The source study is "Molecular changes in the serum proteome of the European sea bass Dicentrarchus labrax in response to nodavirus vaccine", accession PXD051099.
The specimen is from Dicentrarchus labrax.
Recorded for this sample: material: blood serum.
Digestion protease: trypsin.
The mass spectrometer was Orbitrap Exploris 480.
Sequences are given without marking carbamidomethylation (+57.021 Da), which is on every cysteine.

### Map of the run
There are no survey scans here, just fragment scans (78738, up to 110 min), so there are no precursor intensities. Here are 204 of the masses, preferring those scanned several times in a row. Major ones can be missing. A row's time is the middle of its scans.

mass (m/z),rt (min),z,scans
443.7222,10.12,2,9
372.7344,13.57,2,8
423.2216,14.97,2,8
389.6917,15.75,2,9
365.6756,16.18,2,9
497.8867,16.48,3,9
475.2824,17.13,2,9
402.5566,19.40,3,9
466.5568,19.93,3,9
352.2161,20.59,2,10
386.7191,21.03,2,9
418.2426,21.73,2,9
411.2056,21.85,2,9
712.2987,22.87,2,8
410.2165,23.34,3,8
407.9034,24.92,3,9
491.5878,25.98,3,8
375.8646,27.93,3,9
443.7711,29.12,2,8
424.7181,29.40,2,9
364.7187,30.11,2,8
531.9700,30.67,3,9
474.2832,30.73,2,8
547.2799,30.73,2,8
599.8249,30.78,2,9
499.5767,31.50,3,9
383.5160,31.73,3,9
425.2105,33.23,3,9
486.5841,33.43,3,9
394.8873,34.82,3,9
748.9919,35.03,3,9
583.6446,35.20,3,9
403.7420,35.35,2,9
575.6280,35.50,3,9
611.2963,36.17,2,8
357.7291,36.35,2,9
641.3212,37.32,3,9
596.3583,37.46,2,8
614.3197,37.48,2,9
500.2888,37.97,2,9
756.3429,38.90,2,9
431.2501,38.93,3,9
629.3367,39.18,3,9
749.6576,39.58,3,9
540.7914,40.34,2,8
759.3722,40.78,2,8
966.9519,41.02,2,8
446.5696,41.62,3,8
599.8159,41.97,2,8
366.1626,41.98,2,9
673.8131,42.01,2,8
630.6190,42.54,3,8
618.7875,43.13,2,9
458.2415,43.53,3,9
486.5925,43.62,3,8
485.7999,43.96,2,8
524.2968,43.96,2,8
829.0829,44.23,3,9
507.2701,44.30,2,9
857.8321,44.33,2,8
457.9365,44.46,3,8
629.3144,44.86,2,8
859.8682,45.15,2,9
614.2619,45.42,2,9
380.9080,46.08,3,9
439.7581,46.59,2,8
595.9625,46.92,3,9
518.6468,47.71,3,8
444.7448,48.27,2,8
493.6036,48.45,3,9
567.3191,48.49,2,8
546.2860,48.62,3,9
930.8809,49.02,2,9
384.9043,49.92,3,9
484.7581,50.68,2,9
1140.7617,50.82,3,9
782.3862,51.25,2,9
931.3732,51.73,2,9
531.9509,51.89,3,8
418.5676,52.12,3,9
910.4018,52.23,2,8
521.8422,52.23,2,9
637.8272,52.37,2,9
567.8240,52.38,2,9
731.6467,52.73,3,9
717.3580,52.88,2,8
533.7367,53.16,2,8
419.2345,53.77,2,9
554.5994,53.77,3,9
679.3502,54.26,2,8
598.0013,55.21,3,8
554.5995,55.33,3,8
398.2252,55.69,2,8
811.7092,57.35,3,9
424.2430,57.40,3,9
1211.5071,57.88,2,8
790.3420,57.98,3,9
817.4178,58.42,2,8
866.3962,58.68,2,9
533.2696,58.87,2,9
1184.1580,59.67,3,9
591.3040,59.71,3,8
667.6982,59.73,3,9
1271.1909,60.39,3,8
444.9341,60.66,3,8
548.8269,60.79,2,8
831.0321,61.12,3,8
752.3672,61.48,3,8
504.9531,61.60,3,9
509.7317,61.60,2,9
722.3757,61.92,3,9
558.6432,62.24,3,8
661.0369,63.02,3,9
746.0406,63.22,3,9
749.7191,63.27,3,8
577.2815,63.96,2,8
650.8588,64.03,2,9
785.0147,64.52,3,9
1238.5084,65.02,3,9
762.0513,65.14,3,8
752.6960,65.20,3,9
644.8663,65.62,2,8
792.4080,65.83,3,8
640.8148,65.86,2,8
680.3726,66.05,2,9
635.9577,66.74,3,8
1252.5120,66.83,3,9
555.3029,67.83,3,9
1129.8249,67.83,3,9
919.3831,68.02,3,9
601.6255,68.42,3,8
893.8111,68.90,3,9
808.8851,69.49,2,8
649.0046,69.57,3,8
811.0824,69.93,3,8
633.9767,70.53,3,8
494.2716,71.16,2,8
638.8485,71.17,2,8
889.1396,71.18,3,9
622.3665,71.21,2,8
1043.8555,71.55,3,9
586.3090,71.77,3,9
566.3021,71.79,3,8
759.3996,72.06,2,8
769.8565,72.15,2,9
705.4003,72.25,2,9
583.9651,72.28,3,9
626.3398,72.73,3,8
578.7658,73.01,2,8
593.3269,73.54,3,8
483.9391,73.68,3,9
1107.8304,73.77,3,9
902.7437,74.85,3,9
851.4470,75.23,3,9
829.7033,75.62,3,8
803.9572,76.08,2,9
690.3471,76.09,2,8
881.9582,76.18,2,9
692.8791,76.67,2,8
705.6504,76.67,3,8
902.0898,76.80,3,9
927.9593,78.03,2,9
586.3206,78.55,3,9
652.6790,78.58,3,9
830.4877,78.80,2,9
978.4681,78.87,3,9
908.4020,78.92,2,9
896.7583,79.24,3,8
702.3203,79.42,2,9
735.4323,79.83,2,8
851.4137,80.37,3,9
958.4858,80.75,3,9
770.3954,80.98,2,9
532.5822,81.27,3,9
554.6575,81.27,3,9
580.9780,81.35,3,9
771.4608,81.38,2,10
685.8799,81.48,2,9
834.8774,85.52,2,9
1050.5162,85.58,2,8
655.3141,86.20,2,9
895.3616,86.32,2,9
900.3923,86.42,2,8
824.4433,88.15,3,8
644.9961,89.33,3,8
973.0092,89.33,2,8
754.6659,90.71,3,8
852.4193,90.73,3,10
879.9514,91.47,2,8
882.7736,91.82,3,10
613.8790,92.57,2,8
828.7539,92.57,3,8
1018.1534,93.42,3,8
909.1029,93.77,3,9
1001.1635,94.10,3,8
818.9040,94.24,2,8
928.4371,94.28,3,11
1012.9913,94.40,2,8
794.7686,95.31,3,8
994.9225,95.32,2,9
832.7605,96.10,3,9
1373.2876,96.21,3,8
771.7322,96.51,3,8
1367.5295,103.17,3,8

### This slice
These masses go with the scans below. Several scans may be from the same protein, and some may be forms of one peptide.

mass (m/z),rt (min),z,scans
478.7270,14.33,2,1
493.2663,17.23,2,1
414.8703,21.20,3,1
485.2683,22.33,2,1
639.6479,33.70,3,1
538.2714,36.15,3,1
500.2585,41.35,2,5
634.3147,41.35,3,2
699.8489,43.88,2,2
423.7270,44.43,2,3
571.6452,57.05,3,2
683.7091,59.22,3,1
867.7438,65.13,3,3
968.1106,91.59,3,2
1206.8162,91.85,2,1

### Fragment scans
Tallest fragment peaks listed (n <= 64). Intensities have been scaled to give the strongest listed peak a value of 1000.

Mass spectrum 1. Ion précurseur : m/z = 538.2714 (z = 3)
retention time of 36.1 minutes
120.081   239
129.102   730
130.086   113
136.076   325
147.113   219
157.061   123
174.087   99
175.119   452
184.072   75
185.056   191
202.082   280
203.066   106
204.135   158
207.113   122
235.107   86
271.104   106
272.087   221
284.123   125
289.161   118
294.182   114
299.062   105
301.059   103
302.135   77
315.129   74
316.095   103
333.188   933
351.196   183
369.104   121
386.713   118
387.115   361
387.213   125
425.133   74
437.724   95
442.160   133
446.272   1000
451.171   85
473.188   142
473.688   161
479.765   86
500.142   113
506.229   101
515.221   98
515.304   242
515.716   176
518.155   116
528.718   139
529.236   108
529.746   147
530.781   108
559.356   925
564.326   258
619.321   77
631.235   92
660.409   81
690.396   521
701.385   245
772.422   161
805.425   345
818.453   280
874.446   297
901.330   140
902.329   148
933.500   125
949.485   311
Annotation: y1 +K at 147.113; y5 at 559.356; y6 +T at 660.409; y9 +DSA at 933.500; b2 +NS at 202.082; y1-H2O at 129.102; y1-NH3 at 130.086; b2-H2O at 184.072; b2-NH3 at 185.056; a2 at 174.087; immonium Y at 136.076
Call: NSIAYMDSATGNLKK (good)
Source protein: Collagen type I alpha 3 chain (COL1A3, E6ZHW3)

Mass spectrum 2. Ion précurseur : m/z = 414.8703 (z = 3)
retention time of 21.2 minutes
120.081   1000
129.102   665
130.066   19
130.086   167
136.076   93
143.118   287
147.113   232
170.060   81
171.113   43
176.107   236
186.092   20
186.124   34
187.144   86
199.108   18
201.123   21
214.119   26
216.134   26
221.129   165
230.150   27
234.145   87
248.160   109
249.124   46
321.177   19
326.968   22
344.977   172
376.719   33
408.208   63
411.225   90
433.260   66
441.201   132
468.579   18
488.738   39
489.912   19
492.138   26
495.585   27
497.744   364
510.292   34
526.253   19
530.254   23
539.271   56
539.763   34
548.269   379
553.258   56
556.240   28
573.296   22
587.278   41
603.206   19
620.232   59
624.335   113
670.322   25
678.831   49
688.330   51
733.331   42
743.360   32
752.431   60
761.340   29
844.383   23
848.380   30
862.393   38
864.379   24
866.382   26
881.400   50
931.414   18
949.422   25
Annotation: y1 +K at 147.113; y2 +S at 234.145; y3 +S at 321.177; y4 +S at 408.208; y8 at 881.400; y8 2+ at 441.201; y9 2+ +I at 497.744; y10 2+ +T at 548.269; b2 +FT at 249.124; y1-H2O at 129.102; y1-NH3 at 130.086; y2-H2O at 216.134; y9-H2O 2+ at 488.738; a2 at 221.129; int. IS at 201.123; immonium F at 120.081
Call: FTISRDDSSSK (firm)
Source protein: Immunoglobulin heavy variable 6-1 (A0A8P4KCY6)

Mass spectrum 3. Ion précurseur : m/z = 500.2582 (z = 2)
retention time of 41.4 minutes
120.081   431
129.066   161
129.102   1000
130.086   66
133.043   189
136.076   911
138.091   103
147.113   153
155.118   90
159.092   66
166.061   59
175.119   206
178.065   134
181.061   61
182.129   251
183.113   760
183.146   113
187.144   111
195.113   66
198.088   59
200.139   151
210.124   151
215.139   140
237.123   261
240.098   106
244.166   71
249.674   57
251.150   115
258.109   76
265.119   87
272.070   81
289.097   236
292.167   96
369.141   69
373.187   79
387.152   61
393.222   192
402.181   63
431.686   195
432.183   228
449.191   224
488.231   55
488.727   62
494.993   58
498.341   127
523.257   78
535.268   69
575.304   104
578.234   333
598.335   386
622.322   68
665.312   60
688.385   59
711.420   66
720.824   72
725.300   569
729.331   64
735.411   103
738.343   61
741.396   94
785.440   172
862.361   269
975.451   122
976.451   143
Annotation: y1 +K at 147.113; y5 at 598.335; y6 +L at 711.420; b2 +CQ at 289.097; b3 +L at 402.181; y1-H2O at 129.102; y1-NH3 at 130.086; b2-NH3 at 272.070; a1 at 133.043; immonium W at 159.092
Call: CQLPPAWK (good)
Source protein: Selenoprotein P N-terminal domain-containing protein (A0A8C4H8B8)

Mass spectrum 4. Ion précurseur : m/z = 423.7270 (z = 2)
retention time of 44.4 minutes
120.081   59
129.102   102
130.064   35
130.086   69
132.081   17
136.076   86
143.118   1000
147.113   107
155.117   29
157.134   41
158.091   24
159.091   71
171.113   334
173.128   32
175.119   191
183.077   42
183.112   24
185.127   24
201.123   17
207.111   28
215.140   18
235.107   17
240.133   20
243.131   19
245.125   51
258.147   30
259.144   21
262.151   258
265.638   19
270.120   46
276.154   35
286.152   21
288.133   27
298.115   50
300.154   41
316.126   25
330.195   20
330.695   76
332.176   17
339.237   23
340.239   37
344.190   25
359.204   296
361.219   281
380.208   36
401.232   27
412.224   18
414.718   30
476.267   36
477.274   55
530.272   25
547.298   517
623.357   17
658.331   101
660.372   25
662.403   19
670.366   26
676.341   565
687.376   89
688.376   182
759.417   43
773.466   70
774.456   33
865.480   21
Annotation: y1 +R at 175.119; y2 +S at 262.151; y3 +V at 361.219; y4 +W at 547.298; y5 +E at 676.341; b2 +GL at 171.113; b3 +E at 300.154; y1-NH3 at 158.091; y2-NH3 at 245.125; y3-NH3 at 344.190; y4-NH3 at 530.272; y4-NH3 2+ at 265.638; y5-H2O at 658.331; a2 at 143.118; prec-H2O 2+ at 414.718; int. LE-CO at 215.140; int. LE at 243.131; int. EW-CO at 288.133; int. EW at 316.126; immonium W at 159.091
Call: GLEWVSR (firm)
Source protein: Ig-like domain-containing protein (A0A8P4GHE9)

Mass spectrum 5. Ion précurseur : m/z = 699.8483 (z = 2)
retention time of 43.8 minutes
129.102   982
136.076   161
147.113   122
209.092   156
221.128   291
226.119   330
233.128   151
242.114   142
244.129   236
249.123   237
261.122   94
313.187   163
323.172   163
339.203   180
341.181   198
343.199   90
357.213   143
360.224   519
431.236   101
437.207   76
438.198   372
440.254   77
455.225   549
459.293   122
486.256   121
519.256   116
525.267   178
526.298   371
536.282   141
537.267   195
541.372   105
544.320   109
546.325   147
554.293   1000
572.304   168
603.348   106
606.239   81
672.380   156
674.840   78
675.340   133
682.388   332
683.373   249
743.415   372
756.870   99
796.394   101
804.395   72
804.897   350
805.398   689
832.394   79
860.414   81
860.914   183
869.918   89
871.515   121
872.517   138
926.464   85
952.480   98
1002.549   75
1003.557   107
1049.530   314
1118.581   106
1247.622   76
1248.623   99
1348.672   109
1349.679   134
Annotation: y1 +K at 147.113; y9 at 952.480; y10 +P at 1049.530; y10 2+ at 525.267; b2 +TF at 249.123; y1-H2O at 129.102; a2 at 221.128
Call: TFTPGSTVTISCK (good)
Source protein: Ig-like domain-containing protein (A0A8P4KRH8)
Probably co-isolated: DKLEPYTEDMKAQIQQR/3 at m/z 698.35, with b2 at 244.129; b3 at 357.213; y3 at 431.236; b4 at 486.256; y4 at 544.320; y5 at 672.380; y6 at 743.415; y7 at 871.515; y8 at 1002.549

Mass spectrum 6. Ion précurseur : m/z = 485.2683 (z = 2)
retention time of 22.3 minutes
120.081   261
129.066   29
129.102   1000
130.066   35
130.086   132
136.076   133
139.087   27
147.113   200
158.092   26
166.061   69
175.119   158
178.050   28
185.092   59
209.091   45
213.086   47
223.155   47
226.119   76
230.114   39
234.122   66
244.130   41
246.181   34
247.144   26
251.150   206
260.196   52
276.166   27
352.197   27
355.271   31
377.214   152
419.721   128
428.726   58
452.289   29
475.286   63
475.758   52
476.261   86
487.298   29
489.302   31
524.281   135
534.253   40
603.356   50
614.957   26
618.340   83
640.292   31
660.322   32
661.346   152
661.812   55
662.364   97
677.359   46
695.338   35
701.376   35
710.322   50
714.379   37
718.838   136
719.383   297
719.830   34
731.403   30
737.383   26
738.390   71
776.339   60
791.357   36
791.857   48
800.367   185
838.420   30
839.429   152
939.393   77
Annotation: y1 +R at 175.119; y4 +LAQ at 487.298; y5 +M at 618.340; y6 +T at 719.383; y7 2+ +H at 428.726; b2 +LH at 251.150; b3 +T at 352.197; y1-NH3 at 158.092; y6-H2O at 701.376; y7-H2O 2+ at 419.721; a2 at 223.155; prec-H2O 2+ at 476.261
Call: LHTMLAQR (firm)
Source protein: Selenoprotein P N-terminal domain-containing protein (A0A8C4H8B8)

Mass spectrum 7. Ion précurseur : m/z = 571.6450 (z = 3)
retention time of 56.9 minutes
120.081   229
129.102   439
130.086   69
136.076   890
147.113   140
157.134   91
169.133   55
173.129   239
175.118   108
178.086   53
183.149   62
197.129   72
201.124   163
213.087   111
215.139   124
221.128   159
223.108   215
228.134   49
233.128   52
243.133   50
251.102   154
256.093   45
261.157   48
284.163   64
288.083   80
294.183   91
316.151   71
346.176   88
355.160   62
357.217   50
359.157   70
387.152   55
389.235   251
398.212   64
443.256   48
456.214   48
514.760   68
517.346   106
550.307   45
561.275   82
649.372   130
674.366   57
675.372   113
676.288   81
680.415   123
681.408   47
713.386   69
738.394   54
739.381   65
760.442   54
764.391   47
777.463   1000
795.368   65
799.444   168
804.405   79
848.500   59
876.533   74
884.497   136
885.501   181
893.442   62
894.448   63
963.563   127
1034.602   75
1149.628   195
Annotation: nothing assigned
Call: no peptide assigned

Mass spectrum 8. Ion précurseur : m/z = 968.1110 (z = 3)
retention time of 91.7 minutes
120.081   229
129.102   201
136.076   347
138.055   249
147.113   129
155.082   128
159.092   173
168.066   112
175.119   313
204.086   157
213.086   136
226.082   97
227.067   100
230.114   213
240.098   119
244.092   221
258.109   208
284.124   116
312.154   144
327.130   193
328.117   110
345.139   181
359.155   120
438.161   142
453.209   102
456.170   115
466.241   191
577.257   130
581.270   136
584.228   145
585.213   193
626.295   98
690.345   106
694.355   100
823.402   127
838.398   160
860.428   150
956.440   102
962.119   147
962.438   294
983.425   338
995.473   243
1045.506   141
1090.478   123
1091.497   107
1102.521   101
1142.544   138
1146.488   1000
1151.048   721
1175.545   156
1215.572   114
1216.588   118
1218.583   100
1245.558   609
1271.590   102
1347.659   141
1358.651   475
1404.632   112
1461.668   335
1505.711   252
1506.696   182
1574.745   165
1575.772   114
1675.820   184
Annotation: y1 +R at 175.119; y3 +YD at 453.209; y6 +FFI at 860.428; y8 +DD at 1090.478; y9 +K at 1218.583; y11 +GE at 1404.632; y12 +G at 1461.668; y13 +L at 1574.745; y14 +T at 1675.820; y14 2+ at 838.398; y16 2+ +WQ at 995.473; y18 2+ +DV at 1102.521; y19 2+ +P at 1151.048; y20 2+ +E at 1215.572; b2 +QD at 244.092; b3 +T at 345.139; y19-NH3 2+ at 1142.544; b2-H2O at 226.082; b2-NH3 at 227.067; b3-H2O at 327.130; b3-NH3 at 328.117; b4-NH3 at 456.170; b5-H2O at 584.228; b5-NH3 at 585.213; prec-H2O 3+ at 962.119; prec-NH3 3+ at 962.438; int. PD at 213.086; int. TQ at 230.114; int. QE-H2O at 240.098; int. QE at 258.109; int. PDV at 312.154; int. TQE at 359.155; int. PDVWQ at 626.295; immonium F at 120.081; immonium Y at 136.076; immonium W at 159.092
Call: QDTQEPDVWQTLGGEKDDFFIYDR (firm)
Source protein: Selenoprotein P N-terminal domain-containing protein (A0A8C4H8B8)
Probably co-isolated: ATEQFLVYCEIDSFGR/2 at m/z 967.95, with y4 at 466.241; b5 at 577.257; y5 at 581.270; b6 at 690.345; y6 at 694.355; y8 at 983.425; y9 at 1146.488; y10 at 1245.558; y12 at 1505.711

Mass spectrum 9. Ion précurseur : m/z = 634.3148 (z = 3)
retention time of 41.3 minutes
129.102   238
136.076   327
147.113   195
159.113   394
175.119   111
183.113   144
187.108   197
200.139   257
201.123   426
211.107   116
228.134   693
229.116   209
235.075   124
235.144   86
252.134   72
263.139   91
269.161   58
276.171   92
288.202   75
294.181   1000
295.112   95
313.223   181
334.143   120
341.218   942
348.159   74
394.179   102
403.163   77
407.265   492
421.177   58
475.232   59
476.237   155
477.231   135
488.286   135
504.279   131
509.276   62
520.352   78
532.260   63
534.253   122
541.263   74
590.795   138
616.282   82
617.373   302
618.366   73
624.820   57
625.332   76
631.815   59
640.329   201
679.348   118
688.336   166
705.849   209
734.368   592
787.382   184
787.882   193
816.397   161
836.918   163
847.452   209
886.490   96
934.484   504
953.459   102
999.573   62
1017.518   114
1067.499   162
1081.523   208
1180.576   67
Annotation: y1 +R at 175.119; y6 at 688.336; y7 +Q at 816.397; y8 +H at 953.459; y8 2+ at 477.231; y9 +N at 1067.499; y9 2+ at 534.253; y10 +I at 1180.576; y10 2+ at 590.795; y11 2+ +V at 640.329; y12 2+ +M at 705.849; y13 2+ +Y at 787.382; y14 2+ +V at 836.918; b2 +EV at 229.116; y11-NH3 2+ at 631.815; b2-H2O at 211.107; a2 at 201.123; int. VYM at 394.179; immonium Y at 136.076; y13 2+ M+1 at 787.882
Call: EVVYMVINHQGEQAQR (firm)
Source protein: Selenoprotein P N-terminal domain-containing protein (A0A8C4H8B8)
Probably co-isolated: SVM[Oxidation]SLTESELR/2 at m/z 634.31, with b2 at 187.108; y2 at 288.202; b3 at 334.143; b4 at 421.177; y4 at 504.279; y6 at 734.368; y7 at 847.452; y8 at 934.484; y9 at 1081.523

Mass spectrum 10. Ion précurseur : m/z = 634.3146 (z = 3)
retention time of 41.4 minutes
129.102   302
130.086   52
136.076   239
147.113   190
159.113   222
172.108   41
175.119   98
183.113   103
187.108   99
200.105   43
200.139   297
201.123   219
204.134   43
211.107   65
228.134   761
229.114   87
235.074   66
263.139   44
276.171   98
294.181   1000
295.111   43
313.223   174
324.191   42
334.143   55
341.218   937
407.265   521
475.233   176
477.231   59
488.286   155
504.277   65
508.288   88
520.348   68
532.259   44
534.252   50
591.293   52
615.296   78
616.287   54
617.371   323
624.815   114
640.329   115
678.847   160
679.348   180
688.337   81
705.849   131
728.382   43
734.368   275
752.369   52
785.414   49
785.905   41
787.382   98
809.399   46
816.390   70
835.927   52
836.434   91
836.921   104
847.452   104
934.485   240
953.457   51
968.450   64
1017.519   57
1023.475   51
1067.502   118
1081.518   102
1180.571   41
The same precursor as scan 9 and at about the same time. Recurring here: scan 9's y8 2+, y9, y9 2+, y10, y11 2+, y12 2+, y13 2+ and y14 2+.
Annotation: y1 +R at 175.119; y6 at 688.337; y7 +Q at 816.390; y8 +H at 953.457; y8 2+ at 477.231; y9 +N at 1067.502; y9 2+ at 534.252; y10 +I at 1180.571; y11 2+ +V at 640.329; y12 2+ +M at 705.849; y13 2+ +Y at 787.382; y14 2+ +V at 836.921; b2-H2O at 211.107; a2 at 201.123; immonium Y at 136.076
Call: EVVYMVINHQGEQAQR (firm)
Source protein: Selenoprotein P N-terminal domain-containing protein (A0A8C4H8B8)
Probably co-isolated: SVM[Oxidation]SLTESELR/2 at m/z 634.31, with b2 at 187.108; b3 at 334.143; y4 at 504.277; y6 at 734.368; y7 at 847.452; y8 at 934.485; y9 at 1081.518

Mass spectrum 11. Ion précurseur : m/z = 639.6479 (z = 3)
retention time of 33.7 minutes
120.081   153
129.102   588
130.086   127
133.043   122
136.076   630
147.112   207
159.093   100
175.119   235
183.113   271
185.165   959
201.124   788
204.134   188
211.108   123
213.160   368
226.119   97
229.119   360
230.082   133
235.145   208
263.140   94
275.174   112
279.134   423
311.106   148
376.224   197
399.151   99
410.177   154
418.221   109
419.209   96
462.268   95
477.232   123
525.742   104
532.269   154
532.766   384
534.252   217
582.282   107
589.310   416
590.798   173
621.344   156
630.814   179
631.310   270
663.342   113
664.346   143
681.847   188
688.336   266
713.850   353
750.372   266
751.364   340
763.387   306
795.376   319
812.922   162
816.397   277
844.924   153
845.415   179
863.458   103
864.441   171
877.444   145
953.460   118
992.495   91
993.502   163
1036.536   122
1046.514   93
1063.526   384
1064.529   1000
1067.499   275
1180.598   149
Relative to scan 9, this peptide measures about 16.00 Da heavier. Shared peaks include that scan's y6, y7, y8, y8 2+, y9, y9 2+, y10 and y10 2+. Moved by the same mass, divided by the ion's charge: scan 9's y12 2+ to 713.850, y13 2+ to 795.376, y14 2+ to 844.924.
Annotation: y1 +R at 175.119; y5 at 631.310; y6 +G at 688.336; y7 +Q at 816.397; y8 +H at 953.460; y8 2+ at 477.232; y9 +N at 1067.499; y9 2+ at 534.252; y10 +I at 1180.598; y10 2+ at 590.798; y12 2+ +M[Oxidation]V at 713.850; y13 2+ +Y at 795.376; y14 2+ +V at 844.924; b2 +EV at 229.119; y9-NH3 2+ at 525.742; y10-NH3 2+ at 582.282; y12-CH4SO 2+ at 681.847; b2-H2O at 211.108; a2 at 201.124; int. VYM[Oxidation] at 410.177; immonium Y at 136.076
Call: EVVYM[Oxidation]VINHQGEQAQR (firm)
Source protein: Selenoprotein P N-terminal domain-containing protein (A0A8C4H8B8)

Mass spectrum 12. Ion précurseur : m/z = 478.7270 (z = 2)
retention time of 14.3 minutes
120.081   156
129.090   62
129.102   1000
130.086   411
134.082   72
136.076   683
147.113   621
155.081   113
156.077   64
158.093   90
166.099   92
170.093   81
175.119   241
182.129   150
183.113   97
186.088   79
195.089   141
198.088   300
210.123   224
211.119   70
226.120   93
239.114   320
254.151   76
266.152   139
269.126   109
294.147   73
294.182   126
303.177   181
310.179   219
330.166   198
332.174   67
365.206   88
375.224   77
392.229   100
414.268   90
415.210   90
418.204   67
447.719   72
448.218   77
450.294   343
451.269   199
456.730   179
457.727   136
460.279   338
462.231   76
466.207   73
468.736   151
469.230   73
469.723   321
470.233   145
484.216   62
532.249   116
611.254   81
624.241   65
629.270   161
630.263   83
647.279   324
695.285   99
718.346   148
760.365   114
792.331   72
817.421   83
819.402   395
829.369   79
Annotation: y1 +K at 147.113; y2 +Y at 310.179; y6 at 718.346; y7 +T at 819.402; b2 +HT at 239.114; b5 +SAS at 484.216; b6 +Y at 647.279; y1-H2O at 129.102; y1-NH3 at 130.086; b5-H2O at 466.207; b6-H2O at 629.270; b7-H2O at 792.331; a2 at 211.119; prec-H2O 2+ at 469.723; immonium Y at 136.076
Call: HTSASYYK (firm)
Source protein: Ig-like domain-containing protein (A0A8P4K7E2)

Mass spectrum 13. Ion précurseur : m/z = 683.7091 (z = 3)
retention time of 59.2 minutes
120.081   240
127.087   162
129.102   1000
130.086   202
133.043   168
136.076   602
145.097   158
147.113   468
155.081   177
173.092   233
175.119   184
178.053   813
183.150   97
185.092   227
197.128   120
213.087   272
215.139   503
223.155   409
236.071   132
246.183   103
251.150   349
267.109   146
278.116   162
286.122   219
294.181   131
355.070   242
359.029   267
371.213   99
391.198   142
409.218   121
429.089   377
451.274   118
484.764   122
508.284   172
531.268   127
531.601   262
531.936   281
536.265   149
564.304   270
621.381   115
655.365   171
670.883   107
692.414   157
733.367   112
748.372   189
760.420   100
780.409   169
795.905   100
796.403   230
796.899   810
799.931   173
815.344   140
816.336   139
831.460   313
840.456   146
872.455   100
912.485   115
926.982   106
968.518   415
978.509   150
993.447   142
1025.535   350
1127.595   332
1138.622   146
Annotation: y1 +K at 147.113; y8 at 840.456; y9 +Q at 968.518; y9 2+ at 484.764; y10 +G at 1025.535; y11 +I at 1138.622; y15 2+ at 799.931; b2 +HI at 251.150; y1-H2O at 129.102; y1-NH3 at 130.086; b7-H2O at 780.409; a2 at 223.155; immonium Y at 136.076
Call: HISLPYSIIGQGHVESAIK (good)
Source protein: Selenoprotein P N-terminal domain-containing protein (A0A8C4H8B8)

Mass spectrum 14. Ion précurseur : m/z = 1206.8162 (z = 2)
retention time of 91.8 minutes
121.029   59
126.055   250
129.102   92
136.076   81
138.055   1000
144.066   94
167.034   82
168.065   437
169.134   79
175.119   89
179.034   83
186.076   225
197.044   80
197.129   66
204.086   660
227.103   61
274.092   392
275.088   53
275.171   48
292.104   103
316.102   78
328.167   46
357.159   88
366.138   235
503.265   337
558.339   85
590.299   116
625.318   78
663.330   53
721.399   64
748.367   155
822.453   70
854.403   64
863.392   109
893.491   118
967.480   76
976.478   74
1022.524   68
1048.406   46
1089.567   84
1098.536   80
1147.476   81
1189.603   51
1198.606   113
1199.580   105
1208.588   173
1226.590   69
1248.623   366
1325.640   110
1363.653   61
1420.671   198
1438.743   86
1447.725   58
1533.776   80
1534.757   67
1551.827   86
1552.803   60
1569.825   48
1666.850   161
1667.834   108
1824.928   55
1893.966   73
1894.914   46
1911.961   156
Annotation: nothing assigned
Call: unidentified

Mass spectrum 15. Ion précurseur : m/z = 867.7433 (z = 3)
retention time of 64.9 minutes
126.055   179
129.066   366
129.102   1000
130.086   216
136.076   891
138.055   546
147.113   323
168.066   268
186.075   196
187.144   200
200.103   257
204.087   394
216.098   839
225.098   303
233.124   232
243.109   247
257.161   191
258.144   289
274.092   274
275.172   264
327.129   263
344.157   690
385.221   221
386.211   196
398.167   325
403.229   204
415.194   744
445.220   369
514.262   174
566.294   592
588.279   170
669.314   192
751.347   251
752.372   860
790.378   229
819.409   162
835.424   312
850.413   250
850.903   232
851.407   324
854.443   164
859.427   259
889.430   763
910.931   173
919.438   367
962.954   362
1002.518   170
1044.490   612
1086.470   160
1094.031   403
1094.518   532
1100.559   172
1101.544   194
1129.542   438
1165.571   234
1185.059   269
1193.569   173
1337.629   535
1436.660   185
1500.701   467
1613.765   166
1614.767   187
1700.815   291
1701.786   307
Annotation: y1 +K at 147.113; y2 +Q at 275.172; y3 +Q at 403.229; y4 +Y at 566.294; y5 +W at 752.372; y6 +H at 889.430; y6 2+ at 445.220; y7 +L at 1002.518; y8 +Y at 1165.571; y10 +GD at 1337.629; y10 2+ at 669.314; y11 +Y at 1500.701; y12 +L at 1613.765; y13 +S at 1700.815; y13 2+ at 850.903; y14 2+ +H at 919.438; y15 2+ +S at 962.954; y16 2+ +Y at 1044.490; y17 2+ +V at 1094.031; y18 2+ +A at 1129.542; y19 2+ +Q at 1193.569; b2 +TN at 216.098; b3 +Q at 344.157; b4 +A at 415.194; b5 +V at 514.262; b10 at 1101.544; b13 +YGD at 1436.660; y1-H2O at 129.102; y1-NH3 at 130.086; y2-H2O at 257.161; y2-NH3 at 258.144; y3-H2O at 385.221; y14-NH3 2+ at 910.931; y19-NH3 2+ at 1185.059; b3-NH3 at 327.129; b4-NH3 at 398.167; int. QA at 200.103; int. SH at 225.098; int. NQ at 243.109; immonium Y at 136.076; y13 2+ M+1 at 851.407; y12 M+1 at 1614.767
Call: TNQAVYSHSLYGDYLHWYQQK (firm)
Source protein: Ig-like domain-containing protein (A0A8P4KRH8)

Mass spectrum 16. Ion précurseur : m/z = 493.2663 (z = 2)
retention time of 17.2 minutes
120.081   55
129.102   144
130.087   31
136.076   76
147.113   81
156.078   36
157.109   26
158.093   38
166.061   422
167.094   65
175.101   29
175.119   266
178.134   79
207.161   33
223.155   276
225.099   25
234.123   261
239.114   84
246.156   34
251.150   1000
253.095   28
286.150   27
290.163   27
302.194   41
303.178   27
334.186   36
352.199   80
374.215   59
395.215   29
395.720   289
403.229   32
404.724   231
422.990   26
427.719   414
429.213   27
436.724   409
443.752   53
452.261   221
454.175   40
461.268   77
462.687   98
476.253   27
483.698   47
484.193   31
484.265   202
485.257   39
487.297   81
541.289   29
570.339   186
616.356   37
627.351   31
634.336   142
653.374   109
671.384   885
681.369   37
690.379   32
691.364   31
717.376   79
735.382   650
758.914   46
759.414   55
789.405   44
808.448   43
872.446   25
Against scan 6, the neutral mass is about 16.00 Da heavier. Recurring here: scan 6's b2, b3, y1 and y4. Shifted by that mass, divided by the ion's charge: scan 6's y5 to 634.336, y6 to 735.382, y7 2+ to 436.724.
Annotation: y1 +R at 175.119; y2 +Q at 303.178; y3 +A at 374.215; y4 +L at 487.297; y5 +M[Oxidation] at 634.336; y6 +T at 735.382; y7 +H at 872.446; y7 2+ at 436.724; b2 +LH at 251.150; b3 +T at 352.199; y1-H2O at 157.109; y1-NH3 at 158.093; y2-NH3 at 286.150; y5-CH4SO at 570.339; y6-CH4SO at 671.384; y6-H2O at 717.376; y7-CH4SO at 808.448; y7-CH4SO 2+ at 404.724; y7-H2O 2+ at 427.719; b3-H2O at 334.186; a2 at 223.155; prec-CH4SO 2+ at 461.268; prec-H2O 2+ at 484.265; int. HT at 239.114
Call: LHTM[Oxidation]LAQR (firm)
Source protein: Selenoprotein P N-terminal domain-containing protein (A0A8C4H8B8)

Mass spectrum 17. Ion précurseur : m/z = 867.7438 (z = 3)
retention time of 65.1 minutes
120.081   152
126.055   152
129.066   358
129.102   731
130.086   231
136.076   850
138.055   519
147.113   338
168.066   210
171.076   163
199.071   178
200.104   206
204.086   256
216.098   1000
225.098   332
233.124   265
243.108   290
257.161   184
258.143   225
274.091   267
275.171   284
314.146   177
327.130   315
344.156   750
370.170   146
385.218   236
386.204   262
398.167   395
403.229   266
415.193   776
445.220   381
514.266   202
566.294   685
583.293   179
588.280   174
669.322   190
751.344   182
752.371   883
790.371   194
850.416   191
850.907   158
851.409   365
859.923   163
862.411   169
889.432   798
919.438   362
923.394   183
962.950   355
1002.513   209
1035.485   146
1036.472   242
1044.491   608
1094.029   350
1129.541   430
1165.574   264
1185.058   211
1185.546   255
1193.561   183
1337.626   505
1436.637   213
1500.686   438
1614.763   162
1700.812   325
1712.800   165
The same precursor as scan 15 and at about the same time. The peaks in common include scan 15's y13, y13 2+, y14 2+, y15 2+, y16 2+, y17 2+, y18 2+ and y19 2+.
Annotation: y1 +K at 147.113; y2 +Q at 275.171; y3 +Q at 403.229; y4 +Y at 566.294; y5 +W at 752.371; y6 +H at 889.432; y6 2+ at 445.220; y7 +L at 1002.513; y8 +Y at 1165.574; y8 2+ at 583.293; y10 +GD at 1337.626; y10 2+ at 669.322; y11 +Y at 1500.686; y13 +SL at 1700.812; y13 2+ at 850.907; y14 2+ +H at 919.438; y15 2+ +S at 962.950; y16 2+ +Y at 1044.491; y17 2+ +V at 1094.029; y18 2+ +A at 1129.541; y19 2+ +Q at 1193.561; b2 +TN at 216.098; b3 +Q at 344.156; b4 +A at 415.193; b5 +V at 514.266; b13 at 1436.637; b15 +YL at 1712.800; y1-H2O at 129.102; y1-NH3 at 130.086; y2-H2O at 257.161; y2-NH3 at 258.143; y3-H2O at 385.218; y3-NH3 at 386.204; y16-H2O 2+ at 1035.485; y19-NH3 2+ at 1185.058; b2-NH3 at 199.071; b3-NH3 at 327.130; b4-NH3 at 398.167; int. QA at 200.104; int. SH at 225.098; int. NQ at 243.108; int. NQA at 314.146; immonium Y at 136.076
Call: TNQAVYSHSLYGDYLHWYQQK (firm)
Source protein: Ig-like domain-containing protein (A0A8P4KRH8)

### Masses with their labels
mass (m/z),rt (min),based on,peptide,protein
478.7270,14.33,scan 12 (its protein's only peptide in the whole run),HTSASYYK,Ig-like domain-containing protein (A0A8P4K7E2) (rests on one peptide)
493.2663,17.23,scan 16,LHTM[Oxidation]LAQR,Selenoprotein P N-terminal domain-containing protein (A0A8C4H8B8)
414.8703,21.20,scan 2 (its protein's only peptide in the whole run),FTISRDDSSSK,Immunoglobulin heavy variable 6-1 (A0A8P4KCY6) (rests on one peptide)
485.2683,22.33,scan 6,LHTMLAQR,Selenoprotein P N-terminal domain-containing protein (A0A8C4H8B8)
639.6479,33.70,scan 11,EVVYM[Oxidation]VINHQGEQAQR,Selenoprotein P N-terminal domain-containing protein (A0A8C4H8B8)
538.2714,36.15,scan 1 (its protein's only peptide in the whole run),NSIAYMDSATGNLKK,COL1A3 (rests on one peptide)
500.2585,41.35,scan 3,CQLPPAWK,Selenoprotein P N-terminal domain-containing protein (A0A8C4H8B8)
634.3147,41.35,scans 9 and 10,EVVYMVINHQGEQAQR,Selenoprotein P N-terminal domain-containing protein (A0A8C4H8B8)
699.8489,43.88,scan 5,TFTPGSTVTISCK,Ig-like domain-containing protein (A0A8P4KRH8)
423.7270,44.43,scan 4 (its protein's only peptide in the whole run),GLEWVSR,Ig-like domain-containing protein (A0A8P4GHE9) (rests on one peptide)
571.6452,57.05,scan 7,no label,-
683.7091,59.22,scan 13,HISLPYSIIGQGHVESAIK,Selenoprotein P N-terminal domain-containing protein (A0A8C4H8B8)
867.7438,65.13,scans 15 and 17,TNQAVYSHSLYGDYLHWYQQK,Ig-like domain-containing protein (A0A8P4KRH8)
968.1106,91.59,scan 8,QDTQEPDVWQTLGGEKDDFFIYDR,Selenoprotein P N-terminal domain-containing protein (A0A8C4H8B8)
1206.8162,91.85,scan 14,no label,-

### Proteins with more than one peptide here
- Scans 3, 6, 8, 9, 10, 11, 13 and 16: 5 peptides of Selenoprotein P N-terminal domain-containing protein (A0A8C4H8B8). These scans cover residues 28-35, 81-104, 114-137 and 144-162 of its 190 residues.
- Scans 5, 15 and 17: 2 peptides of Ig-like domain-containing protein (A0A8P4KRH8). These scans cover residues 32-65 of its 241 residues.